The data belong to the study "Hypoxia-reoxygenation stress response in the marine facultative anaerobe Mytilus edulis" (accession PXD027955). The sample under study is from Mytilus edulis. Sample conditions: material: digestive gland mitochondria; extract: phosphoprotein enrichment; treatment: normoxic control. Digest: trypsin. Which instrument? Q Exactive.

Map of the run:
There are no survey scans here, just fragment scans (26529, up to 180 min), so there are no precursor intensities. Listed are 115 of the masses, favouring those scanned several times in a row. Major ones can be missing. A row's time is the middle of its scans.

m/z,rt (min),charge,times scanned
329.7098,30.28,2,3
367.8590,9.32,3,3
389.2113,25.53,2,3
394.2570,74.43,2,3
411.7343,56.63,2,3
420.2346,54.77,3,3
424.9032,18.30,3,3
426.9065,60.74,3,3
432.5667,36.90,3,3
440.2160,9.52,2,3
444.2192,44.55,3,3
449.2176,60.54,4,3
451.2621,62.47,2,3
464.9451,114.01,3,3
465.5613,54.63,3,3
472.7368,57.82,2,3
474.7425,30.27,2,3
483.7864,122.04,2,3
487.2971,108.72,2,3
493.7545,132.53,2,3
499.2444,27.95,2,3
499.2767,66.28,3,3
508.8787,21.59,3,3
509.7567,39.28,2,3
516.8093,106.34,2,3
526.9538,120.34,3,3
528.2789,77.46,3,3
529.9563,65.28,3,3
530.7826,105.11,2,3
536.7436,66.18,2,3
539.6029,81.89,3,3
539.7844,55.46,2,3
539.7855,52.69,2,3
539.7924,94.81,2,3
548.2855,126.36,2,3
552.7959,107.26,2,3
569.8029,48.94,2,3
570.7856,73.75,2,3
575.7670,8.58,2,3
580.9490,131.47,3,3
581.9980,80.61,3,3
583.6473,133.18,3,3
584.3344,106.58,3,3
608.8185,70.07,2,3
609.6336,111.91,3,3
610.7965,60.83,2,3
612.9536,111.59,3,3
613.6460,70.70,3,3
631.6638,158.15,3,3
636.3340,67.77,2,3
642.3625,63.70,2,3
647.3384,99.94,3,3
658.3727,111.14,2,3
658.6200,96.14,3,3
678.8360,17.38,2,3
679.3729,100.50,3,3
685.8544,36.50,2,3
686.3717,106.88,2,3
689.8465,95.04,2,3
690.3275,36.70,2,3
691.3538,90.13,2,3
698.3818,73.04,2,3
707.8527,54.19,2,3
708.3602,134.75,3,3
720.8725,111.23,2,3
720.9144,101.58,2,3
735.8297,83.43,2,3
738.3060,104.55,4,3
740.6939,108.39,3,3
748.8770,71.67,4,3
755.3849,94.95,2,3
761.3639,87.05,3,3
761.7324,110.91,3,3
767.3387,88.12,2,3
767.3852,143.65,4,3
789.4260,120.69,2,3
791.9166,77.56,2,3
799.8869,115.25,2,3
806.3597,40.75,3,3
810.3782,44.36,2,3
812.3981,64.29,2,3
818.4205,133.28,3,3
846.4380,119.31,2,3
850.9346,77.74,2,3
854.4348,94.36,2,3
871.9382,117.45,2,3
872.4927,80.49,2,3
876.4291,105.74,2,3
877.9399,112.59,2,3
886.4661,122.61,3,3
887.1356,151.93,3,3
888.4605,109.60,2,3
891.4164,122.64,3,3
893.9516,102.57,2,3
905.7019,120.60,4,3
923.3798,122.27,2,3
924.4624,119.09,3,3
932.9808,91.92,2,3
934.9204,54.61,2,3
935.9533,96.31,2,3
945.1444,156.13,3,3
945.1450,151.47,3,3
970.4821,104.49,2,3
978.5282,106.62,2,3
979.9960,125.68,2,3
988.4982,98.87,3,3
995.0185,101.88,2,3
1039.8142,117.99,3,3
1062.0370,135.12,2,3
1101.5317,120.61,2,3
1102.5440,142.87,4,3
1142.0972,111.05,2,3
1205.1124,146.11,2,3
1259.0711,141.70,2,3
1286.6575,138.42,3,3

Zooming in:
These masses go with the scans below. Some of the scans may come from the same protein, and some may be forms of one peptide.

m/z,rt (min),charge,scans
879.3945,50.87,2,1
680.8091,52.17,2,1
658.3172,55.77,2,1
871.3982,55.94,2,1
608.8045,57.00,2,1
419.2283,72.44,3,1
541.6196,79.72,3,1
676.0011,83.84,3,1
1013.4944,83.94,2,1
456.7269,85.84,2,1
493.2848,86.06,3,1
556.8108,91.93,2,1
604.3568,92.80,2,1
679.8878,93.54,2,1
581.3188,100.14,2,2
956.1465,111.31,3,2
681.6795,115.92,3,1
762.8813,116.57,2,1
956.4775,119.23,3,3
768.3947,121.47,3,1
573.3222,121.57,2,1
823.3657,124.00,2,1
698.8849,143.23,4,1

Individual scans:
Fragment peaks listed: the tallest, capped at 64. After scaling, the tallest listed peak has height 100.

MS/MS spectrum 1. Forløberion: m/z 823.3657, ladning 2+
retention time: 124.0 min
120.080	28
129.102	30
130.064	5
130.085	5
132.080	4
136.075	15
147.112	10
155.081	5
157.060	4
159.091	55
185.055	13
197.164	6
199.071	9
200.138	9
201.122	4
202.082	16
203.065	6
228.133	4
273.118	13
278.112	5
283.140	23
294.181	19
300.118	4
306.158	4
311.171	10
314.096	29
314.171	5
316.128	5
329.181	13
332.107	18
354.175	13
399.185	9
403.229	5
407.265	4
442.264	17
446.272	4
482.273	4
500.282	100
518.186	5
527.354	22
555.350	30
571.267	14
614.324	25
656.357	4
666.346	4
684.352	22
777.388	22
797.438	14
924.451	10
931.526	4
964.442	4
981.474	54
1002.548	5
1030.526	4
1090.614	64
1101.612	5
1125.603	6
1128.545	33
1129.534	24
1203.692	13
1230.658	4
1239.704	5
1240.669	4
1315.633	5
Explained peaks: 147.112: y1, 403.229: y4, 500.282: y5, 614.324: y6, 777.388: y7, 924.451: y8, 981.474: y9, 1128.545: y10, 203.065: b2, 332.107: b3, 518.186: b4, 129.102: y1-H2O, 130.085: y1-NH3, 201.122: y2-NH3, 329.181: y3-NH3, 964.442: y9-NH3, 185.055: b2-H2O, 314.096: b3-H2O, 155.081: int(PG), 278.112: int(YN), 283.140: int(PGQ), 316.128: int(EW), 354.175: int(PGQA), 120.080: immonium F, 136.075: immonium Y, 159.091: immonium W
Plausible peptides: {"DSEWFGFYNPGQAK": "99%"}
From: Palmitoyl-protein thioesterase 1 (MEDL_26244, A0A8S3RSR1)
Apparently also in the isolation window: KAELLPSDVTALIFK (2+, m/z 822.98): 200.138: b2, 294.181: y2, 407.265: y3, 442.264: b4, 555.350: b5, 1090.614: y10, 1203.692: y11

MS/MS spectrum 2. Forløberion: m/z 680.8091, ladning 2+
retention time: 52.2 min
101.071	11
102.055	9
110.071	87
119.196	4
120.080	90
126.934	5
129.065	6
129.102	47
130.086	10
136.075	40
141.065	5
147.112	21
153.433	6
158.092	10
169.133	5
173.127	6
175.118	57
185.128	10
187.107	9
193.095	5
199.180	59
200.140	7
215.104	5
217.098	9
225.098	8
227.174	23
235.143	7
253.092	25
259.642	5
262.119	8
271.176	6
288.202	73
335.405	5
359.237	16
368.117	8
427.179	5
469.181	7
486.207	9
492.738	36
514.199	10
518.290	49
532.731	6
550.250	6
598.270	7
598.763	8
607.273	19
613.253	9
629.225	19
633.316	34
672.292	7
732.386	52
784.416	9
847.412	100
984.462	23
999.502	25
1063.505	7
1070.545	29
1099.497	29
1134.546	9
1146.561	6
Explained peaks: 175.118: y1, 288.202: y2, 518.290: y4, 633.316: y5, 732.386: y6, 847.412: y7, 984.462: y8, 492.738: y8^2+, 1099.497: y9, 550.250: y9^2+, 607.273: y10^2+, 262.119: b2, 514.199: b4, 629.225: b5, 158.092: y1-NH3, 271.176: y2-NH3, 598.270: y10-H2O^2+, 598.763: y10-NH3^2+, 486.207: a4, 672.292: p-NH3^2+, 225.098: int(DH-CO), 253.092: int(DH), 368.117: int(DHD), 102.055: immonium E, 110.071: immonium H, 120.080: immonium F
Plausible peptides: {"FNDHDVDTEIR": "99%"}
From: C-type lectin domain-containing protein (MEDL_35885, A0A8S3SVR4)

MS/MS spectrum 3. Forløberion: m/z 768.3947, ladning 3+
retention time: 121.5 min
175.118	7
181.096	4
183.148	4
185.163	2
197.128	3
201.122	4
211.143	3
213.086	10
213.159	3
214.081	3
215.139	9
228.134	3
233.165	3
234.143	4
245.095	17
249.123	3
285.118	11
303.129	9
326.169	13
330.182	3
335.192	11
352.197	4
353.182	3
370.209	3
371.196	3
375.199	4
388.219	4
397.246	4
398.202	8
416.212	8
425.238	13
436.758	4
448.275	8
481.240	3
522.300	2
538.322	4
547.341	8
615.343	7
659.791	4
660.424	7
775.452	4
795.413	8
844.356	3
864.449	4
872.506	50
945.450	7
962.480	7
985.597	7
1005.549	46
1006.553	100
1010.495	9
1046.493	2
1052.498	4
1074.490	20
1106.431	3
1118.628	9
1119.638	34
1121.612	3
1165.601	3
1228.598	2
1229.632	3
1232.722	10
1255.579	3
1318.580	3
Explained peaks: 234.143: y2, 335.192: y3, 448.275: y4, 547.341: y5, 660.424: y6, 775.452: y7, 872.506: y8, 436.758: y8^2+, 985.597: y9, 615.343: y11^2+, 945.450: b8, 1074.490: b9, 1318.580: b11, 659.791: b11^2+, 1010.495: b9-CH4SO, 1046.493: a9, 326.169: int(IPD), 352.197: int(LHT), 425.238: int(PDLV), 481.240: int(HTLE), 538.322: int(PDLVI)
Plausible peptides: {"GM(ox)EFLHTLEPM(ox)IPDLVITSK": "99%"}
From: ILK (MEDL_63016, A0A8S3V1Y2)

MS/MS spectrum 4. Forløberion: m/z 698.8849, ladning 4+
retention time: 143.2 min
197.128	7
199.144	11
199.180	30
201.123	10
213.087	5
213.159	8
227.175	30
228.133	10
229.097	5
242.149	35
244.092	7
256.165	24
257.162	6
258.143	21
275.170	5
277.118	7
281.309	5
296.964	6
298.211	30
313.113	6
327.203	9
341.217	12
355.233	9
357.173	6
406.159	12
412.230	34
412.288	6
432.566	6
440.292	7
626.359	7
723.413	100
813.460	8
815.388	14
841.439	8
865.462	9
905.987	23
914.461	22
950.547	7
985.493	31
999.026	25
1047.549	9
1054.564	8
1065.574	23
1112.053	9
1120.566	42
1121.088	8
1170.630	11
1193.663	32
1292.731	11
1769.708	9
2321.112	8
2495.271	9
Explained peaks: 275.170: y2, 412.230: y3, 626.359: y5, 723.413: y6, 950.547: y8, 1065.574: y9, 1193.663: y10, 1292.731: y11, 905.987: y15^2+, 999.026: y17^2+, 1120.566: y19^2+, 865.462: y23^3+, 199.144: b2, 256.165: b3, 327.203: b4, 440.292: b5, 257.162: y2-H2O, 258.143: y2-NH3, 1047.549: y9-H2O, 1054.564: y18-NH3^2+, 1112.053: y19-NH3^2+, 412.288: a5, 199.180: int(LI-CO), 213.159: int(LV), 227.175: int(LI), 228.133: int(NL), 242.149: int(GAL), 244.092: int(DQ), 277.118: int(FE), 298.211: int(ALI), 341.217: int(VGAL), 355.233: int(GALI), 406.159: int(FEE)
Plausible peptides: {"VVGALIDQSVFEELVKDNLPTLHQK": "99%"}
From: TBC1D8_9 (MEDL_35281, A0A8S3SZ06)

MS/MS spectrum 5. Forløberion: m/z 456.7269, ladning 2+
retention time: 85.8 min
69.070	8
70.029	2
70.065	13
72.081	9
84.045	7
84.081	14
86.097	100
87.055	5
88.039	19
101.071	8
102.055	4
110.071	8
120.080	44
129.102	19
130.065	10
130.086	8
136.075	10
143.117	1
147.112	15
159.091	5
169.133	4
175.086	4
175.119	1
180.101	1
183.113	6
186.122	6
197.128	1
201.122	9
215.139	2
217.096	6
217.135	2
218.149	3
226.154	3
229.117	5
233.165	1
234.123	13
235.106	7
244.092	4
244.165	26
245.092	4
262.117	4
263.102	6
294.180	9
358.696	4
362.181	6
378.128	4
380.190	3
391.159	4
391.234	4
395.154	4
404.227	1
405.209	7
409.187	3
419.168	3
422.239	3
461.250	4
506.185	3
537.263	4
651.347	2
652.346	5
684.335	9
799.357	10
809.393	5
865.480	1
Explained peaks: 147.112: y1, 294.180: y2, 422.239: y3, 537.263: y4, 684.335: y5, 799.357: y6, 229.117: b2, 129.102: y1-H2O, 130.086: y1-NH3, 404.227: y3-H2O, 405.209: y3-NH3, 201.122: a2, 235.106: int(DF-CO), 244.092: int(DQ), 263.102: int(DF), 378.128: int(DFD), 391.159: int(FDQ), 506.185: int(DFDQ), 84.045: immonium Q-NH3, 84.081: immonium K-NH3, 86.097: immonium L/I, 88.039: immonium D, 101.071: immonium Q, 120.080: immonium F
Plausible peptides: {"IDFDQFK": "99%"}
From: TBC1D8_9 (MEDL_35281, A0A8S3SZ06)

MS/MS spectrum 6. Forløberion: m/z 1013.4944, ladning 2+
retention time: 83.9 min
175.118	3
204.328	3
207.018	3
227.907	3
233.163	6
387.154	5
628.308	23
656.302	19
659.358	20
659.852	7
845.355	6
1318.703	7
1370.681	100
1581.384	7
Explained peaks: 175.118: y1, 1370.681: y13, 656.302: b5, 628.308: y12-H2O^2+, 233.163: a2
Plausible peptides: {"FLEEHPGGEEVLLEQSGR": "60%"}
From: Cytochrome b5 (MEDL_26105, A0A8S3RSD8), if the peptide is right

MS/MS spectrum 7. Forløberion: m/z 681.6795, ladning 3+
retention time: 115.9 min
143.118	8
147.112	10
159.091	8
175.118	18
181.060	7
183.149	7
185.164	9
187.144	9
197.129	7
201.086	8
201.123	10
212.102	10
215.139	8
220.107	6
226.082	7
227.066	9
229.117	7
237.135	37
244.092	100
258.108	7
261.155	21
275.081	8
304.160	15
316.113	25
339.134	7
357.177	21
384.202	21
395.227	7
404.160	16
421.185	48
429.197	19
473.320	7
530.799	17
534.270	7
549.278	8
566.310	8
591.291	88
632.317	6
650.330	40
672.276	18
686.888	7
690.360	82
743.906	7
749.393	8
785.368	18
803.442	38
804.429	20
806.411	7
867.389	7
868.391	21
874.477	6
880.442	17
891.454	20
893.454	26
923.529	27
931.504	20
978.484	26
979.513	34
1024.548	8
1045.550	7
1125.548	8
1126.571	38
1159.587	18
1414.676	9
Explained peaks: 147.112: y1, 261.155: y2, 421.185: y3, 534.270: y4, 591.291: y5, 690.360: y6, 803.442: y7, 874.477: y8, 931.504: y9, 1045.550: y10, 1159.587: y11, 244.092: b2, 357.177: b3, 672.276: b6, 785.368: b7, 404.160: y3-NH3, 226.082: b2-H2O, 227.066: b2-NH3, 201.086: int(AE), 201.123: int(DL-CO), 229.117: int(DL), 275.081: int(C(cam)N), 316.113: int(AED), 429.197: int(IAED)
Plausible peptides: {"DQIAEDLVNNGAIVGIC(cam)NK": "99%"}
From: ILK (MEDL_63016, A0A8S3V1Y2)

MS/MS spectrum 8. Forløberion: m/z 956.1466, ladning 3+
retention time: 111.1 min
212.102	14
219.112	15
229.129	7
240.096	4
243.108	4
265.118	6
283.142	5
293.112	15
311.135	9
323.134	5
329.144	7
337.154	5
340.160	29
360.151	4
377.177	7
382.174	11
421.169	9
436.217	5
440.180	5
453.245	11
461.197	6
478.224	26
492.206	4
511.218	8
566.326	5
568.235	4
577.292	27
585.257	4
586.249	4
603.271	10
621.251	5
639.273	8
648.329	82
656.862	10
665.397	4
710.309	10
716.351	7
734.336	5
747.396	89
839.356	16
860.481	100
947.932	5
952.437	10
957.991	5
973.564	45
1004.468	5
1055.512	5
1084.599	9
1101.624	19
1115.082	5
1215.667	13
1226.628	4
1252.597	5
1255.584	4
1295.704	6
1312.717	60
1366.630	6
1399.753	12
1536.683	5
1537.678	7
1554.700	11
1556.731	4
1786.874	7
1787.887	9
Explained peaks: nothing assigned
Plausible peptides: unassigned

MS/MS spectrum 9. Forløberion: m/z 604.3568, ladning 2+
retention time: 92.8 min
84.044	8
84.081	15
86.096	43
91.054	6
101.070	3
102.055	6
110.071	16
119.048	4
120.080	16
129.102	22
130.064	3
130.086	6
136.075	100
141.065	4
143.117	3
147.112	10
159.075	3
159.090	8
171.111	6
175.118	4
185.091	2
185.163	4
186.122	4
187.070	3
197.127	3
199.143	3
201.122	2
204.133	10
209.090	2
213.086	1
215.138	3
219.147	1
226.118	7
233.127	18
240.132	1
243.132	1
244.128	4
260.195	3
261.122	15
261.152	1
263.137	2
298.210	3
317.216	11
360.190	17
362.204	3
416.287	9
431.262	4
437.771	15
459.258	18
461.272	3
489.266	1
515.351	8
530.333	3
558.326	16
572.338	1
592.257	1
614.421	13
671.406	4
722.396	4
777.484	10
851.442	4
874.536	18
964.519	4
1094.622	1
Explained peaks: 147.112: y1, 204.133: y2, 317.216: y3, 416.287: y4, 515.351: y5, 614.421: y6, 777.484: y7, 874.536: y8, 437.771: y8^2+, 1094.622: y10, 171.111: b2, 129.102: y1-H2O, 130.086: y1-NH3, 186.122: y2-H2O, 143.117: a2, 199.143: int(VV), 233.127: int(YP-CO), 261.122: int(YP), 263.137: int(YV), 298.210: int(VVV), 360.190: int(PYV), 362.204: int(YVV), 459.258: int(PYVV), 461.272: int(YVVV), 558.326: int(PYVVV), 671.406: int(PYVVVI), 84.081: immonium K-NH3, 86.096: immonium L/I, 136.075: immonium Y
Plausible peptides: {"LGYPYVVVIGK": "99%"}
From: PARS (MEDL_31350, A0A8S3SLD4)

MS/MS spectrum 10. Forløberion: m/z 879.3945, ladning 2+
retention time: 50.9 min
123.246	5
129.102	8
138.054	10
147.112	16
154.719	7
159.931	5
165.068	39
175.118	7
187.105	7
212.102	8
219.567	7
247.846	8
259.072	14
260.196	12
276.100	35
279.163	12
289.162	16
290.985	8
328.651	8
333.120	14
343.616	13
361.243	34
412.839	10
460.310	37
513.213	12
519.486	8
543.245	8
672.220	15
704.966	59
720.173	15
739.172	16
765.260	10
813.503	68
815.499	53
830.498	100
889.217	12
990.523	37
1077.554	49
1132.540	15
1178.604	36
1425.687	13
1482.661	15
Explained peaks: 147.112: y1, 260.196: y2, 361.243: y3, 460.310: y4, 830.498: y8, 990.523: y9, 1077.554: y10, 1178.604: y11, 276.100: b2, 333.120: b3, 129.102: y1-H2O, 212.102: b2-CH4SO, 259.072: b2-NH3, 187.105: int(SV)
Plausible peptides: {"M(ox)QGSC(cam)TSC(cam)PSSVVTLK": "99%"}
From: NFU1 iron-sulfur cluster scaffold homolog, mitochondrial (MEDL_25145, A0A8S3RXF6)

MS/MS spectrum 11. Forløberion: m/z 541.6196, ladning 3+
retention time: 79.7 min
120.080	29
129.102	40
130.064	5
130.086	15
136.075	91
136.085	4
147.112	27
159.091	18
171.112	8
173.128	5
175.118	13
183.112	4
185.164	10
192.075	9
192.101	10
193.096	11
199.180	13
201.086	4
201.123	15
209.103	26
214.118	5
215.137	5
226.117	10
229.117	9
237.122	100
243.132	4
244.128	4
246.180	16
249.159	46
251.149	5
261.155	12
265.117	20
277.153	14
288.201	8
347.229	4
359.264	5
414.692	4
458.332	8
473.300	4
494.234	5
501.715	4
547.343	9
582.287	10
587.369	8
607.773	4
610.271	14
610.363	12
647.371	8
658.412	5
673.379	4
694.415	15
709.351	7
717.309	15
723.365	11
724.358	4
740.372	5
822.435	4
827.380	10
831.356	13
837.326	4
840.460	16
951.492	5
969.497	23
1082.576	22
Explained peaks: 147.112: y1, 261.155: y2, 473.300: y4, 610.363: y5, 840.460: y7, 969.497: y8, 1082.576: y9, 265.117: b2, 129.102: y1-H2O, 130.086: y1-NH3, 244.128: y2-NH3, 822.435: y7-H2O, 951.492: y8-H2O, 237.122: a2, 214.118: int(VN), 215.137: int(IE-CO), 243.132: int(IE), 249.159: int(YI-CO), 251.149: int(HL), 277.153: int(YI), 136.075: immonium Y
Plausible peptides: {"TYYIIETEHLVNK": "99%"}
From: Trafficking protein particle complex subunit 5 (MEDL_13356, A0A8S3QTW2)
Apparently also in the isolation window: RSETQDNVFSLSLK (3+, m/z 541.95): 347.229: y3, 547.343: y5, 694.415: y6, 717.309: b6, 831.356: b7

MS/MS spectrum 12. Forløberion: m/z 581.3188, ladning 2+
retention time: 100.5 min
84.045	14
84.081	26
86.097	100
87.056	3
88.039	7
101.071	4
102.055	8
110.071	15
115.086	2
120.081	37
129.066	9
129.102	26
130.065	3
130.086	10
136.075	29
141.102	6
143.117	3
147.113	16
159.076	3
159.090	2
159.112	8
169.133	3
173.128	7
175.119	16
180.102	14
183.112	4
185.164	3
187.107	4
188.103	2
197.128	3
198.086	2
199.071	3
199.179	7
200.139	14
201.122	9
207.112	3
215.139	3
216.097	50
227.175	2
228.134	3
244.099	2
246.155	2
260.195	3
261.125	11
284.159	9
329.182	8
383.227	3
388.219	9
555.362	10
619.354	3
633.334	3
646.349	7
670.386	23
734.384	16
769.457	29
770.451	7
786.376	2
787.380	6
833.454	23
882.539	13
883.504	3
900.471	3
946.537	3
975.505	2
Explained peaks: 175.119: y1, 246.155: y2, 619.354: y5, 734.384: y6, 833.454: y7, 946.537: y8, 216.097: b2, 329.182: b3, 555.362: y5-CH4SO, 670.386: y6-CH4SO, 769.457: y7-CH4SO, 882.539: y8-CH4SO, 198.086: b2-H2O, 199.071: b2-NH3, 786.376: b7-NH3, 188.103: a2, 86.097: immonium L/I, 87.056: immonium N, 88.039: immonium D
Plausible peptides: {"TNIVDM(ox)LIAR": "99%"}
From: ILK (MEDL_63016, A0A8S3V1Y2)

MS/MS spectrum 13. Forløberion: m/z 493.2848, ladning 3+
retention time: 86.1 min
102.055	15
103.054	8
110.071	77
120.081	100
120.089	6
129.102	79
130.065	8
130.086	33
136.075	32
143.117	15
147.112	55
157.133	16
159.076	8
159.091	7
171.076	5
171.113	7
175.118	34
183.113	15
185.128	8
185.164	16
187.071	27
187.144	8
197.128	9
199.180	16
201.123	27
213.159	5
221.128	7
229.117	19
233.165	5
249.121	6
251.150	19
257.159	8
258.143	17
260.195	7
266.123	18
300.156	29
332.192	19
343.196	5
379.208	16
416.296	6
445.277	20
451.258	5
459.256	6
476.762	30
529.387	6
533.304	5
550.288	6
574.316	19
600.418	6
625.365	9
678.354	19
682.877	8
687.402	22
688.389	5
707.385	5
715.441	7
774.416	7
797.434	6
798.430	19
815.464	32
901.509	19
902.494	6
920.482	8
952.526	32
Explained peaks: 147.112: y1, 332.192: y3, 445.277: y4, 574.316: y5, 687.402: y6, 815.464: y7, 952.526: y8, 476.762: y8^2+, 533.304: y9^2+, 625.365: y11^2+, 682.877: y12^2+, 229.117: b2, 300.156: b3, 129.102: y1-H2O, 130.086: y1-NH3, 257.159: y2-H2O, 258.143: y2-NH3, 798.430: y7-NH3, 774.416: b7-NH3, 201.123: a2, 143.117: int(LG-CO), 157.133: int(AL-CO), 159.076: int(DA-CO), 171.113: int(LG), 185.128: int(AL), 187.071: int(DA), 251.150: int(LH), 266.123: int(HQ), 379.208: int(LHQ), 102.055: immonium E, 110.071: immonium H
Plausible peptides: {"IDALLHQIELGQK": "99%"}
From: PITRM1 (MEDL_12294, A0A8S3QKX2)

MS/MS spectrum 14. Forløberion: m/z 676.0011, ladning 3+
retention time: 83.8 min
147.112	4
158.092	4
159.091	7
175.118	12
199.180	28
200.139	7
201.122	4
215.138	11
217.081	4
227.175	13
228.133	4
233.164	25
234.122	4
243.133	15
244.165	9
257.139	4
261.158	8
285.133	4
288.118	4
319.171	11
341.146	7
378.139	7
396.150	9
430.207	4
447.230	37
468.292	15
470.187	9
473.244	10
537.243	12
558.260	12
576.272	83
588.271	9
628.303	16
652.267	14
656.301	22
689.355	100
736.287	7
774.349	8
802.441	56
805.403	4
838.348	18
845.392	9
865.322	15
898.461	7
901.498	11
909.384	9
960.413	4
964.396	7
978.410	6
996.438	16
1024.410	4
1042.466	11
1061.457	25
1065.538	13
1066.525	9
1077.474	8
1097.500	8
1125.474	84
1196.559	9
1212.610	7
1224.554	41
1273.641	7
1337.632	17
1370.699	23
Explained peaks: 175.118: y1, 319.171: y3, 447.230: y4, 576.272: y5, 689.355: y6, 802.441: y7, 901.498: y8, 1273.641: y12, 1370.699: y13, 261.158: b2, 656.301: b5, 996.438: b9, 1125.474: b10, 1224.554: b11, 1337.632: b12, 158.092: y1-NH3, 430.207: y4-NH3, 558.260: y5-H2O, 233.164: a2, 628.303: a5, 1196.559: a11, 199.180: int(LL-CO), 215.138: int(LE-CO), 227.175: int(LL), 243.133: int(LE), 341.146: int(PGGE), 378.139: int(EEH-H2O), 396.150: int(EEH), 470.187: int(PGGEE)
Plausible peptides: {"FLEEHPGGEEVLLEQSGR": "99%"}
From: Cytochrome b5 (MEDL_26105, A0A8S3RSD8)

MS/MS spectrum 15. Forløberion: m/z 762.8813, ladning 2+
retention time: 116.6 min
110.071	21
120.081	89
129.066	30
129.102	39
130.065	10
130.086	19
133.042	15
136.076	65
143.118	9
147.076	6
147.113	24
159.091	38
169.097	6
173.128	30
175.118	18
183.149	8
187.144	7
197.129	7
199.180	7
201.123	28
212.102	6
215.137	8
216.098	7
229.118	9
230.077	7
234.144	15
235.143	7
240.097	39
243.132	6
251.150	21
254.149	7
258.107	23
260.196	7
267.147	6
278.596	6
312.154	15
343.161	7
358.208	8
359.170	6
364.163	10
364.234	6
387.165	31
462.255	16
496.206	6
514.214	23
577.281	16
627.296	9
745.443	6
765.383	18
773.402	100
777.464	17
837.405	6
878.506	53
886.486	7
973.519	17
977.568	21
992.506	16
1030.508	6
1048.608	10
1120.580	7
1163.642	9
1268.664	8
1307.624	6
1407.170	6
Explained peaks: 147.113: y1, 260.196: y2, 462.255: y4, 577.281: y5, 773.402: y7, 886.486: y8, 973.519: y9, 1120.580: y10, 258.107: b2, 129.102: y1-H2O, 130.086: y1-NH3, 240.097: b2-H2O, 387.165: b3-H2O, 312.154: int(PVD), 514.214: int(PVDSD), 627.296: int(PVDSDL), 120.081: immonium F
Plausible peptides: {"EQFFSIPVDSDLK": "99%"}
From: C-type lectin domain-containing protein (MEDL_35885, A0A8S3SVR4)

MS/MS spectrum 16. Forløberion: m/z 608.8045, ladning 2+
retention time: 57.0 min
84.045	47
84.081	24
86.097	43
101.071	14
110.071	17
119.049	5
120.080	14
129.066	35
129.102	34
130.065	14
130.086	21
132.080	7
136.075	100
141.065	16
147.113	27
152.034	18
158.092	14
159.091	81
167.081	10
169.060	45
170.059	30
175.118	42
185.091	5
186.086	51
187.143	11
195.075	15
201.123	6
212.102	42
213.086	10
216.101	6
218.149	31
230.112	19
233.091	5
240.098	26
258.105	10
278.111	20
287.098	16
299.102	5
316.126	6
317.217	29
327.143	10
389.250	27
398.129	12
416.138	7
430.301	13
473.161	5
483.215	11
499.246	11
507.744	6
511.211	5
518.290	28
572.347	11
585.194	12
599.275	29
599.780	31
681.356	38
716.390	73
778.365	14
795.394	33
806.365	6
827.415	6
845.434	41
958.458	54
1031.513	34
Explained peaks: 147.113: y1, 218.149: y2, 317.217: y3, 430.301: y4, 716.390: y7, 845.434: y8, 1031.513: y9, 186.086: b2, 129.102: y1-H2O, 130.086: y1-NH3, 201.123: y2-NH3, 827.415: y8-H2O, 507.744: y9-NH3^2+, 169.060: b2-NH3, 158.092: a2, 287.098: int(GND), 416.138: int(EGND), 84.045: immonium E-H2O, 84.081: immonium K-NH3, 86.097: immonium L/I, 101.071: immonium Q, 159.091: immonium W
Plausible peptides: {"GQWEGNDIVAK": "99%"}
From: ILK (MEDL_63016, A0A8S3V1Y2)
Apparently also in the isolation window: QEYNYETLR (2+, m/z 608.28): 175.118: y1, 258.105: b2, 389.250: y3, 518.290: y4, 681.356: y5, 795.394: y6, 958.458: y7

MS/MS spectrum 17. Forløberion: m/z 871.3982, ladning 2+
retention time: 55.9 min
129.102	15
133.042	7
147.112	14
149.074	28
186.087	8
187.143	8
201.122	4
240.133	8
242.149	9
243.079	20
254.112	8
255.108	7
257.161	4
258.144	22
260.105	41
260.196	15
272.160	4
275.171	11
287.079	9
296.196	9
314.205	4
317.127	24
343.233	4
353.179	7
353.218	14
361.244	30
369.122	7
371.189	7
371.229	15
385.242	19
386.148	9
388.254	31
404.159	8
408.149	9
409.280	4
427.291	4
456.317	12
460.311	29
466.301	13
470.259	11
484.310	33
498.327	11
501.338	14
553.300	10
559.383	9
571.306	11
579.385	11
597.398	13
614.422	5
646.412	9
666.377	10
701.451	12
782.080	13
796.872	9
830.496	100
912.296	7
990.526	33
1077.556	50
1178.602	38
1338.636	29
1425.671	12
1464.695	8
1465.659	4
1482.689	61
Against scan 10, the neutral mass is about 15.99 Da lighter. Recurring here: that scan's y1, y2, y3, y4, y8, y9, y10 and y11. Shifted by that mass: that scan's b2 to 260.105, b3 to 317.127.
Explained peaks: 147.112: y1, 260.196: y2, 361.244: y3, 460.311: y4, 559.383: y5, 646.412: y6, 830.496: y8, 990.526: y9, 1077.556: y10, 1178.602: y11, 1338.636: y12, 1425.671: y13, 1482.689: y14, 260.105: b2, 317.127: b3, 404.159: b4, 912.296: b8, 129.102: y1-H2O, 343.233: y3-H2O, 1465.659: y14-NH3, 796.872: y15-H2O^2+, 243.079: b2-NH3, 386.148: b4-H2O, 186.087: int(QG), 201.122: int(VT), 296.196: int(VTL-H2O), 314.205: int(VTL), 371.189: int(PSSV), 470.259: int(PSSVV), 571.306: int(PSSVVT), 133.042: immonium C(cam)
Plausible peptides: {"MQGSC(cam)TSC(cam)PSSVVTLK": "99%"}
From: NFU1 iron-sulfur cluster scaffold homolog, mitochondrial (MEDL_25145, A0A8S3RXF6)

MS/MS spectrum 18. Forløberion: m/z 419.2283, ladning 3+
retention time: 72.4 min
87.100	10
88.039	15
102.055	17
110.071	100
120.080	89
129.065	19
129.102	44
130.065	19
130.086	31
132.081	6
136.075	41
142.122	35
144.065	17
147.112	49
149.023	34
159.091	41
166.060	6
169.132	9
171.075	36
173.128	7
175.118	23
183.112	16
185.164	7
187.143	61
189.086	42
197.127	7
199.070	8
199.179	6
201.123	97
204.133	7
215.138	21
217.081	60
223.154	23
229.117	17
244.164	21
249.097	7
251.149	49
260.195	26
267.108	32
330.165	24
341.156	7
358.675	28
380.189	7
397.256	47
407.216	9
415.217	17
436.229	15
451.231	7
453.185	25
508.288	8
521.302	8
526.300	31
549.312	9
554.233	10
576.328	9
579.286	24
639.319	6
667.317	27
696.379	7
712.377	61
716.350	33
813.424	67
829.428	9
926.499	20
Explained peaks: 147.112: y1, 260.195: y2, 397.256: y3, 526.300: y4, 712.377: y5, 813.424: y6, 407.216: y6^2+, 926.499: y7, 215.138: b2, 330.165: b3, 129.102: y1-H2O, 130.086: y1-NH3, 508.288: y4-H2O, 197.127: b2-H2O, 187.143: a2, 380.189: int(EHL), 453.185: int(WEH), 554.233: int(TWEH), 88.039: immonium D, 102.055: immonium E, 110.071: immonium H, 159.091: immonium W
Plausible peptides: {"ITDLTWEHLK": "99%"}
From: PITRM1 (MEDL_12294, A0A8S3QKX2)

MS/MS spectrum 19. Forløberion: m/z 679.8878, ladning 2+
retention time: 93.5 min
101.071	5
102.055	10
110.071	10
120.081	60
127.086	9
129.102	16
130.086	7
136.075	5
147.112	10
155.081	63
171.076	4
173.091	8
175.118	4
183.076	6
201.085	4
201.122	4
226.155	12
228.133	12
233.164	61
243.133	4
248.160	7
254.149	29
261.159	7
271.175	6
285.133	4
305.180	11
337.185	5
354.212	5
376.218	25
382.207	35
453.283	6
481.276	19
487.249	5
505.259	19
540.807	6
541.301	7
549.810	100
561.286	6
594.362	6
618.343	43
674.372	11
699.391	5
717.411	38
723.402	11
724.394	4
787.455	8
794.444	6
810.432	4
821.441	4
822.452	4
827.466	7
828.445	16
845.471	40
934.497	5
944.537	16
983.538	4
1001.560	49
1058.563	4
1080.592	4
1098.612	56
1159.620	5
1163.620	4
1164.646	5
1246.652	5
Explained peaks: 147.112: y1, 248.160: y2, 305.180: y3, 376.218: y4, 505.259: y5, 618.343: y6, 717.411: y7, 845.471: y8, 944.537: y9, 1001.560: y10, 1098.612: y11, 549.810: y11^2+, 261.159: b2, 129.102: y1-H2O, 130.086: y1-NH3, 487.249: y5-H2O, 827.466: y8-H2O, 828.445: y8-NH3, 1080.592: y11-H2O, 540.807: y11-H2O^2+, 541.301: y11-NH3^2+, 724.394: b7-NH3, 233.164: a2, 127.086: int(PG-CO), 155.081: int(PG), 173.091: int(EA-CO), 183.076: int(EA-H2O), 201.085: int(EA), 228.133: int(VQ), 243.133: int(LE), 254.149: int(PGV), 382.207: int(PGVQ), 481.276: int(PGVQV), 594.362: int(PGVQVL), 101.071: immonium Q, 102.055: immonium E, 120.081: immonium F
Plausible peptides: {"FIPGVQVLEAGTK": "99%"}
From: NFU1 iron-sulfur cluster scaffold homolog, mitochondrial (MEDL_25145, A0A8S3RXF6)

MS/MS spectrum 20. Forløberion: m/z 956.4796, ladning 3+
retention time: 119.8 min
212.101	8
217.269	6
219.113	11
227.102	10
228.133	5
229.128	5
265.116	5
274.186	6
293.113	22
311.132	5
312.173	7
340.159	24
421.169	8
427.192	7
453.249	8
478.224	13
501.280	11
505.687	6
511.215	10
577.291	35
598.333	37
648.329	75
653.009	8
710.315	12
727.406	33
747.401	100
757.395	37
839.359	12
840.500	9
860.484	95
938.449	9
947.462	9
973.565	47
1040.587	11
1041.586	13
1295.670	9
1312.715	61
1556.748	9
Explained peaks: nothing assigned
Plausible peptides: not identified

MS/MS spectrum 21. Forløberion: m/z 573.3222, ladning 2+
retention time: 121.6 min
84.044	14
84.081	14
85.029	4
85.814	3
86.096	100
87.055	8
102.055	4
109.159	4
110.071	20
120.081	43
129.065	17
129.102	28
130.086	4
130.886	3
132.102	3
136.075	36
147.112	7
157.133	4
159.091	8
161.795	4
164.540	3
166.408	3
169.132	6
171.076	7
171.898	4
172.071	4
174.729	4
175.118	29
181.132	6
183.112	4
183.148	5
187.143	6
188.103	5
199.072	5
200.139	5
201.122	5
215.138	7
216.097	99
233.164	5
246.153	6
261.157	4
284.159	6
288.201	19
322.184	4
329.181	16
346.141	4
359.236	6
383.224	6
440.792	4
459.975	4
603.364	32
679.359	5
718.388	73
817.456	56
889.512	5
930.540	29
Compared with scan 12, this peptide measures about 15.99 Da lighter. Recurring here: scan 12's b2, b3, y1 and y2. Shifted by that mass: scan 12's y5 to 603.364, y6 to 718.388, y7 to 817.456, y8 to 930.540.
Explained peaks: 175.118: y1, 246.153: y2, 359.236: y3, 603.364: y5, 718.388: y6, 817.456: y7, 930.540: y8, 216.097: b2, 329.181: b3, 199.072: b2-NH3, 188.103: a2, 346.141: int(VDM), 86.096: immonium L/I, 87.055: immonium N
Plausible peptides: {"TNIVDMLIAR": "99%"}
From: ILK (MEDL_63016, A0A8S3V1Y2)

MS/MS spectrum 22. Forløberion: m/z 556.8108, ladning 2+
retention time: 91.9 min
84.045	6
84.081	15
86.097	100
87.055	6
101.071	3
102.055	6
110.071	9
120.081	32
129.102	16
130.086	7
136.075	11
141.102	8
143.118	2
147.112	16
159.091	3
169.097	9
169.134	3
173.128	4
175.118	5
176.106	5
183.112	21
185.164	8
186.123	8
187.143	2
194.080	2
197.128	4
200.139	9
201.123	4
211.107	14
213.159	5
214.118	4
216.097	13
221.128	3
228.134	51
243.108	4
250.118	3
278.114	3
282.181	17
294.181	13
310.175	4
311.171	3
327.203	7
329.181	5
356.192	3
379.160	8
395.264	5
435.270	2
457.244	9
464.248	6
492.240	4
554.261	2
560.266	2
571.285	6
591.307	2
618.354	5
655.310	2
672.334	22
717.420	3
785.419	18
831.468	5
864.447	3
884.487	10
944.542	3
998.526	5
Explained peaks: nothing assigned
Plausible peptides: no confident match

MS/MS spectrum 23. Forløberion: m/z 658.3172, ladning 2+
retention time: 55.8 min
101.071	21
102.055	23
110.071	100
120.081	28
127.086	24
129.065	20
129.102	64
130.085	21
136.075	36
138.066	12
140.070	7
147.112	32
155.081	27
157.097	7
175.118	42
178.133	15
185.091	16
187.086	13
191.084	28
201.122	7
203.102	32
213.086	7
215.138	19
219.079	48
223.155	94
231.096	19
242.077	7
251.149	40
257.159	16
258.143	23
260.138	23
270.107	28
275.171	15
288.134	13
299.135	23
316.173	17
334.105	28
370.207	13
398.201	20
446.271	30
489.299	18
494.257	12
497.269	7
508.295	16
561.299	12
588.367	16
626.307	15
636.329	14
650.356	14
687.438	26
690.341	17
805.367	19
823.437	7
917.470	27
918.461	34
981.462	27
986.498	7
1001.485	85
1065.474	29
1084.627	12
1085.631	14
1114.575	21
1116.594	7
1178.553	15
Explained peaks: 175.118: y1, 446.271: y4, 561.299: y5, 690.341: y6, 805.367: y7, 918.461: y8, 1065.474: y9, 1178.553: y10, 251.149: b2, 1001.485: y9-CH4SO, 1114.575: y10-CH4SO, 223.155: a2, 102.055: immonium E, 110.071: immonium H
Plausible peptides: {"HIM(ox)IDEDLSAR": "99%"}
From: ILK (MEDL_63016, A0A8S3V1Y2)

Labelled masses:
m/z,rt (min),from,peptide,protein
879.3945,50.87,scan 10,M(ox)QGSC(cam)TSC(cam)PSSVVTLK,"NFU1 iron-sulfur cluster scaffold homolog, mitochondrial (A0A8S3RXF6)"
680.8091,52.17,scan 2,FNDHDVDTEIR,C-type lectin domain-containing protein (A0A8S3SVR4)
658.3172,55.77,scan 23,HIM(ox)IDEDLSAR,ILK (A0A8S3V1Y2)
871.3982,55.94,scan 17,MQGSC(cam)TSC(cam)PSSVVTLK,"NFU1 iron-sulfur cluster scaffold homolog, mitochondrial (A0A8S3RXF6)"
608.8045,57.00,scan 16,GQWEGNDIVAK,ILK (A0A8S3V1Y2)
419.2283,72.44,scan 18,ITDLTWEHLK,PITRM1 (A0A8S3QKX2)
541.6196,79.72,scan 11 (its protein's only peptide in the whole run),TYYIIETEHLVNK,Trafficking protein particle complex subunit 5 (A0A8S3QTW2) (rests on one peptide)
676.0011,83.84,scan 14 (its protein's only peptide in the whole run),FLEEHPGGEEVLLEQSGR,Cytochrome b5 (A0A8S3RSD8) (rests on one peptide)
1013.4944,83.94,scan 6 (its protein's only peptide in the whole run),FLEEHPGGEEVLLEQSGR (uncertain),"Cytochrome b5 (A0A8S3RSD8), if the peptide is right (rests on one peptide)"
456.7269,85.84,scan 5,IDFDQFK,TBC1D8_9 (A0A8S3SZ06)
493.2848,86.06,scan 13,IDALLHQIELGQK,PITRM1 (A0A8S3QKX2)
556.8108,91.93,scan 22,unlabelled,-
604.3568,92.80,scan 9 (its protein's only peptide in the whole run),LGYPYVVVIGK,PARS (A0A8S3SLD4) (rests on one peptide)
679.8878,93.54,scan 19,FIPGVQVLEAGTK,"NFU1 iron-sulfur cluster scaffold homolog, mitochondrial (A0A8S3RXF6)"
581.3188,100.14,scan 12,TNIVDM(ox)LIAR,ILK (A0A8S3V1Y2)
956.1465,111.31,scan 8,unlabelled,-
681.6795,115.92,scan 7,DQIAEDLVNNGAIVGIC(cam)NK,ILK (A0A8S3V1Y2)
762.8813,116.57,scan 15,EQFFSIPVDSDLK,C-type lectin domain-containing protein (A0A8S3SVR4)
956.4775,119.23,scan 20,unlabelled,-
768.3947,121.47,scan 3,GM(ox)EFLHTLEPM(ox)IPDLVITSK,ILK (A0A8S3V1Y2)
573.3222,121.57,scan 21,TNIVDMLIAR,ILK (A0A8S3V1Y2)
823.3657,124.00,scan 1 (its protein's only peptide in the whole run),DSEWFGFYNPGQAK,Palmitoyl-protein thioesterase 1 (A0A8S3RSR1) (rests on one peptide)
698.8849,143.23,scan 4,VVGALIDQSVFEELVKDNLPTLHQK,TBC1D8_9 (A0A8S3SZ06)

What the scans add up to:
- Scans 2 and 15: 2 peptides of C-type lectin domain-containing protein (MEDL_35885, A0A8S3SVR4). These scans cover residues 157-169 and 287-297 of its 517 residues.
- Scans 3, 7, 12, 16, 21 and 23: 5 peptides of ILK (MEDL_63016, A0A8S3V1Y2). These scans cover residues 47-56, 113-131, 209-219 and 301-331 of its 417 residues.
- Scans 4 and 5: 2 peptides of TBC1D8_9 (MEDL_35281, A0A8S3SZ06). These scans cover residues 620-644 and 849-855 of its 1288 residues.
- Scans 10, 17 and 19: 2 peptides of NFU1 iron-sulfur cluster scaffold homolog, mitochondrial (MEDL_25145, A0A8S3RXF6). These scans cover residues 78-90 and 211-226 of its 271 residues.
- Scans 13 and 18: 2 peptides of PITRM1 (MEDL_12294, A0A8S3QKX2). These scans cover residues 207-216 and 347-359 of its 862 residues.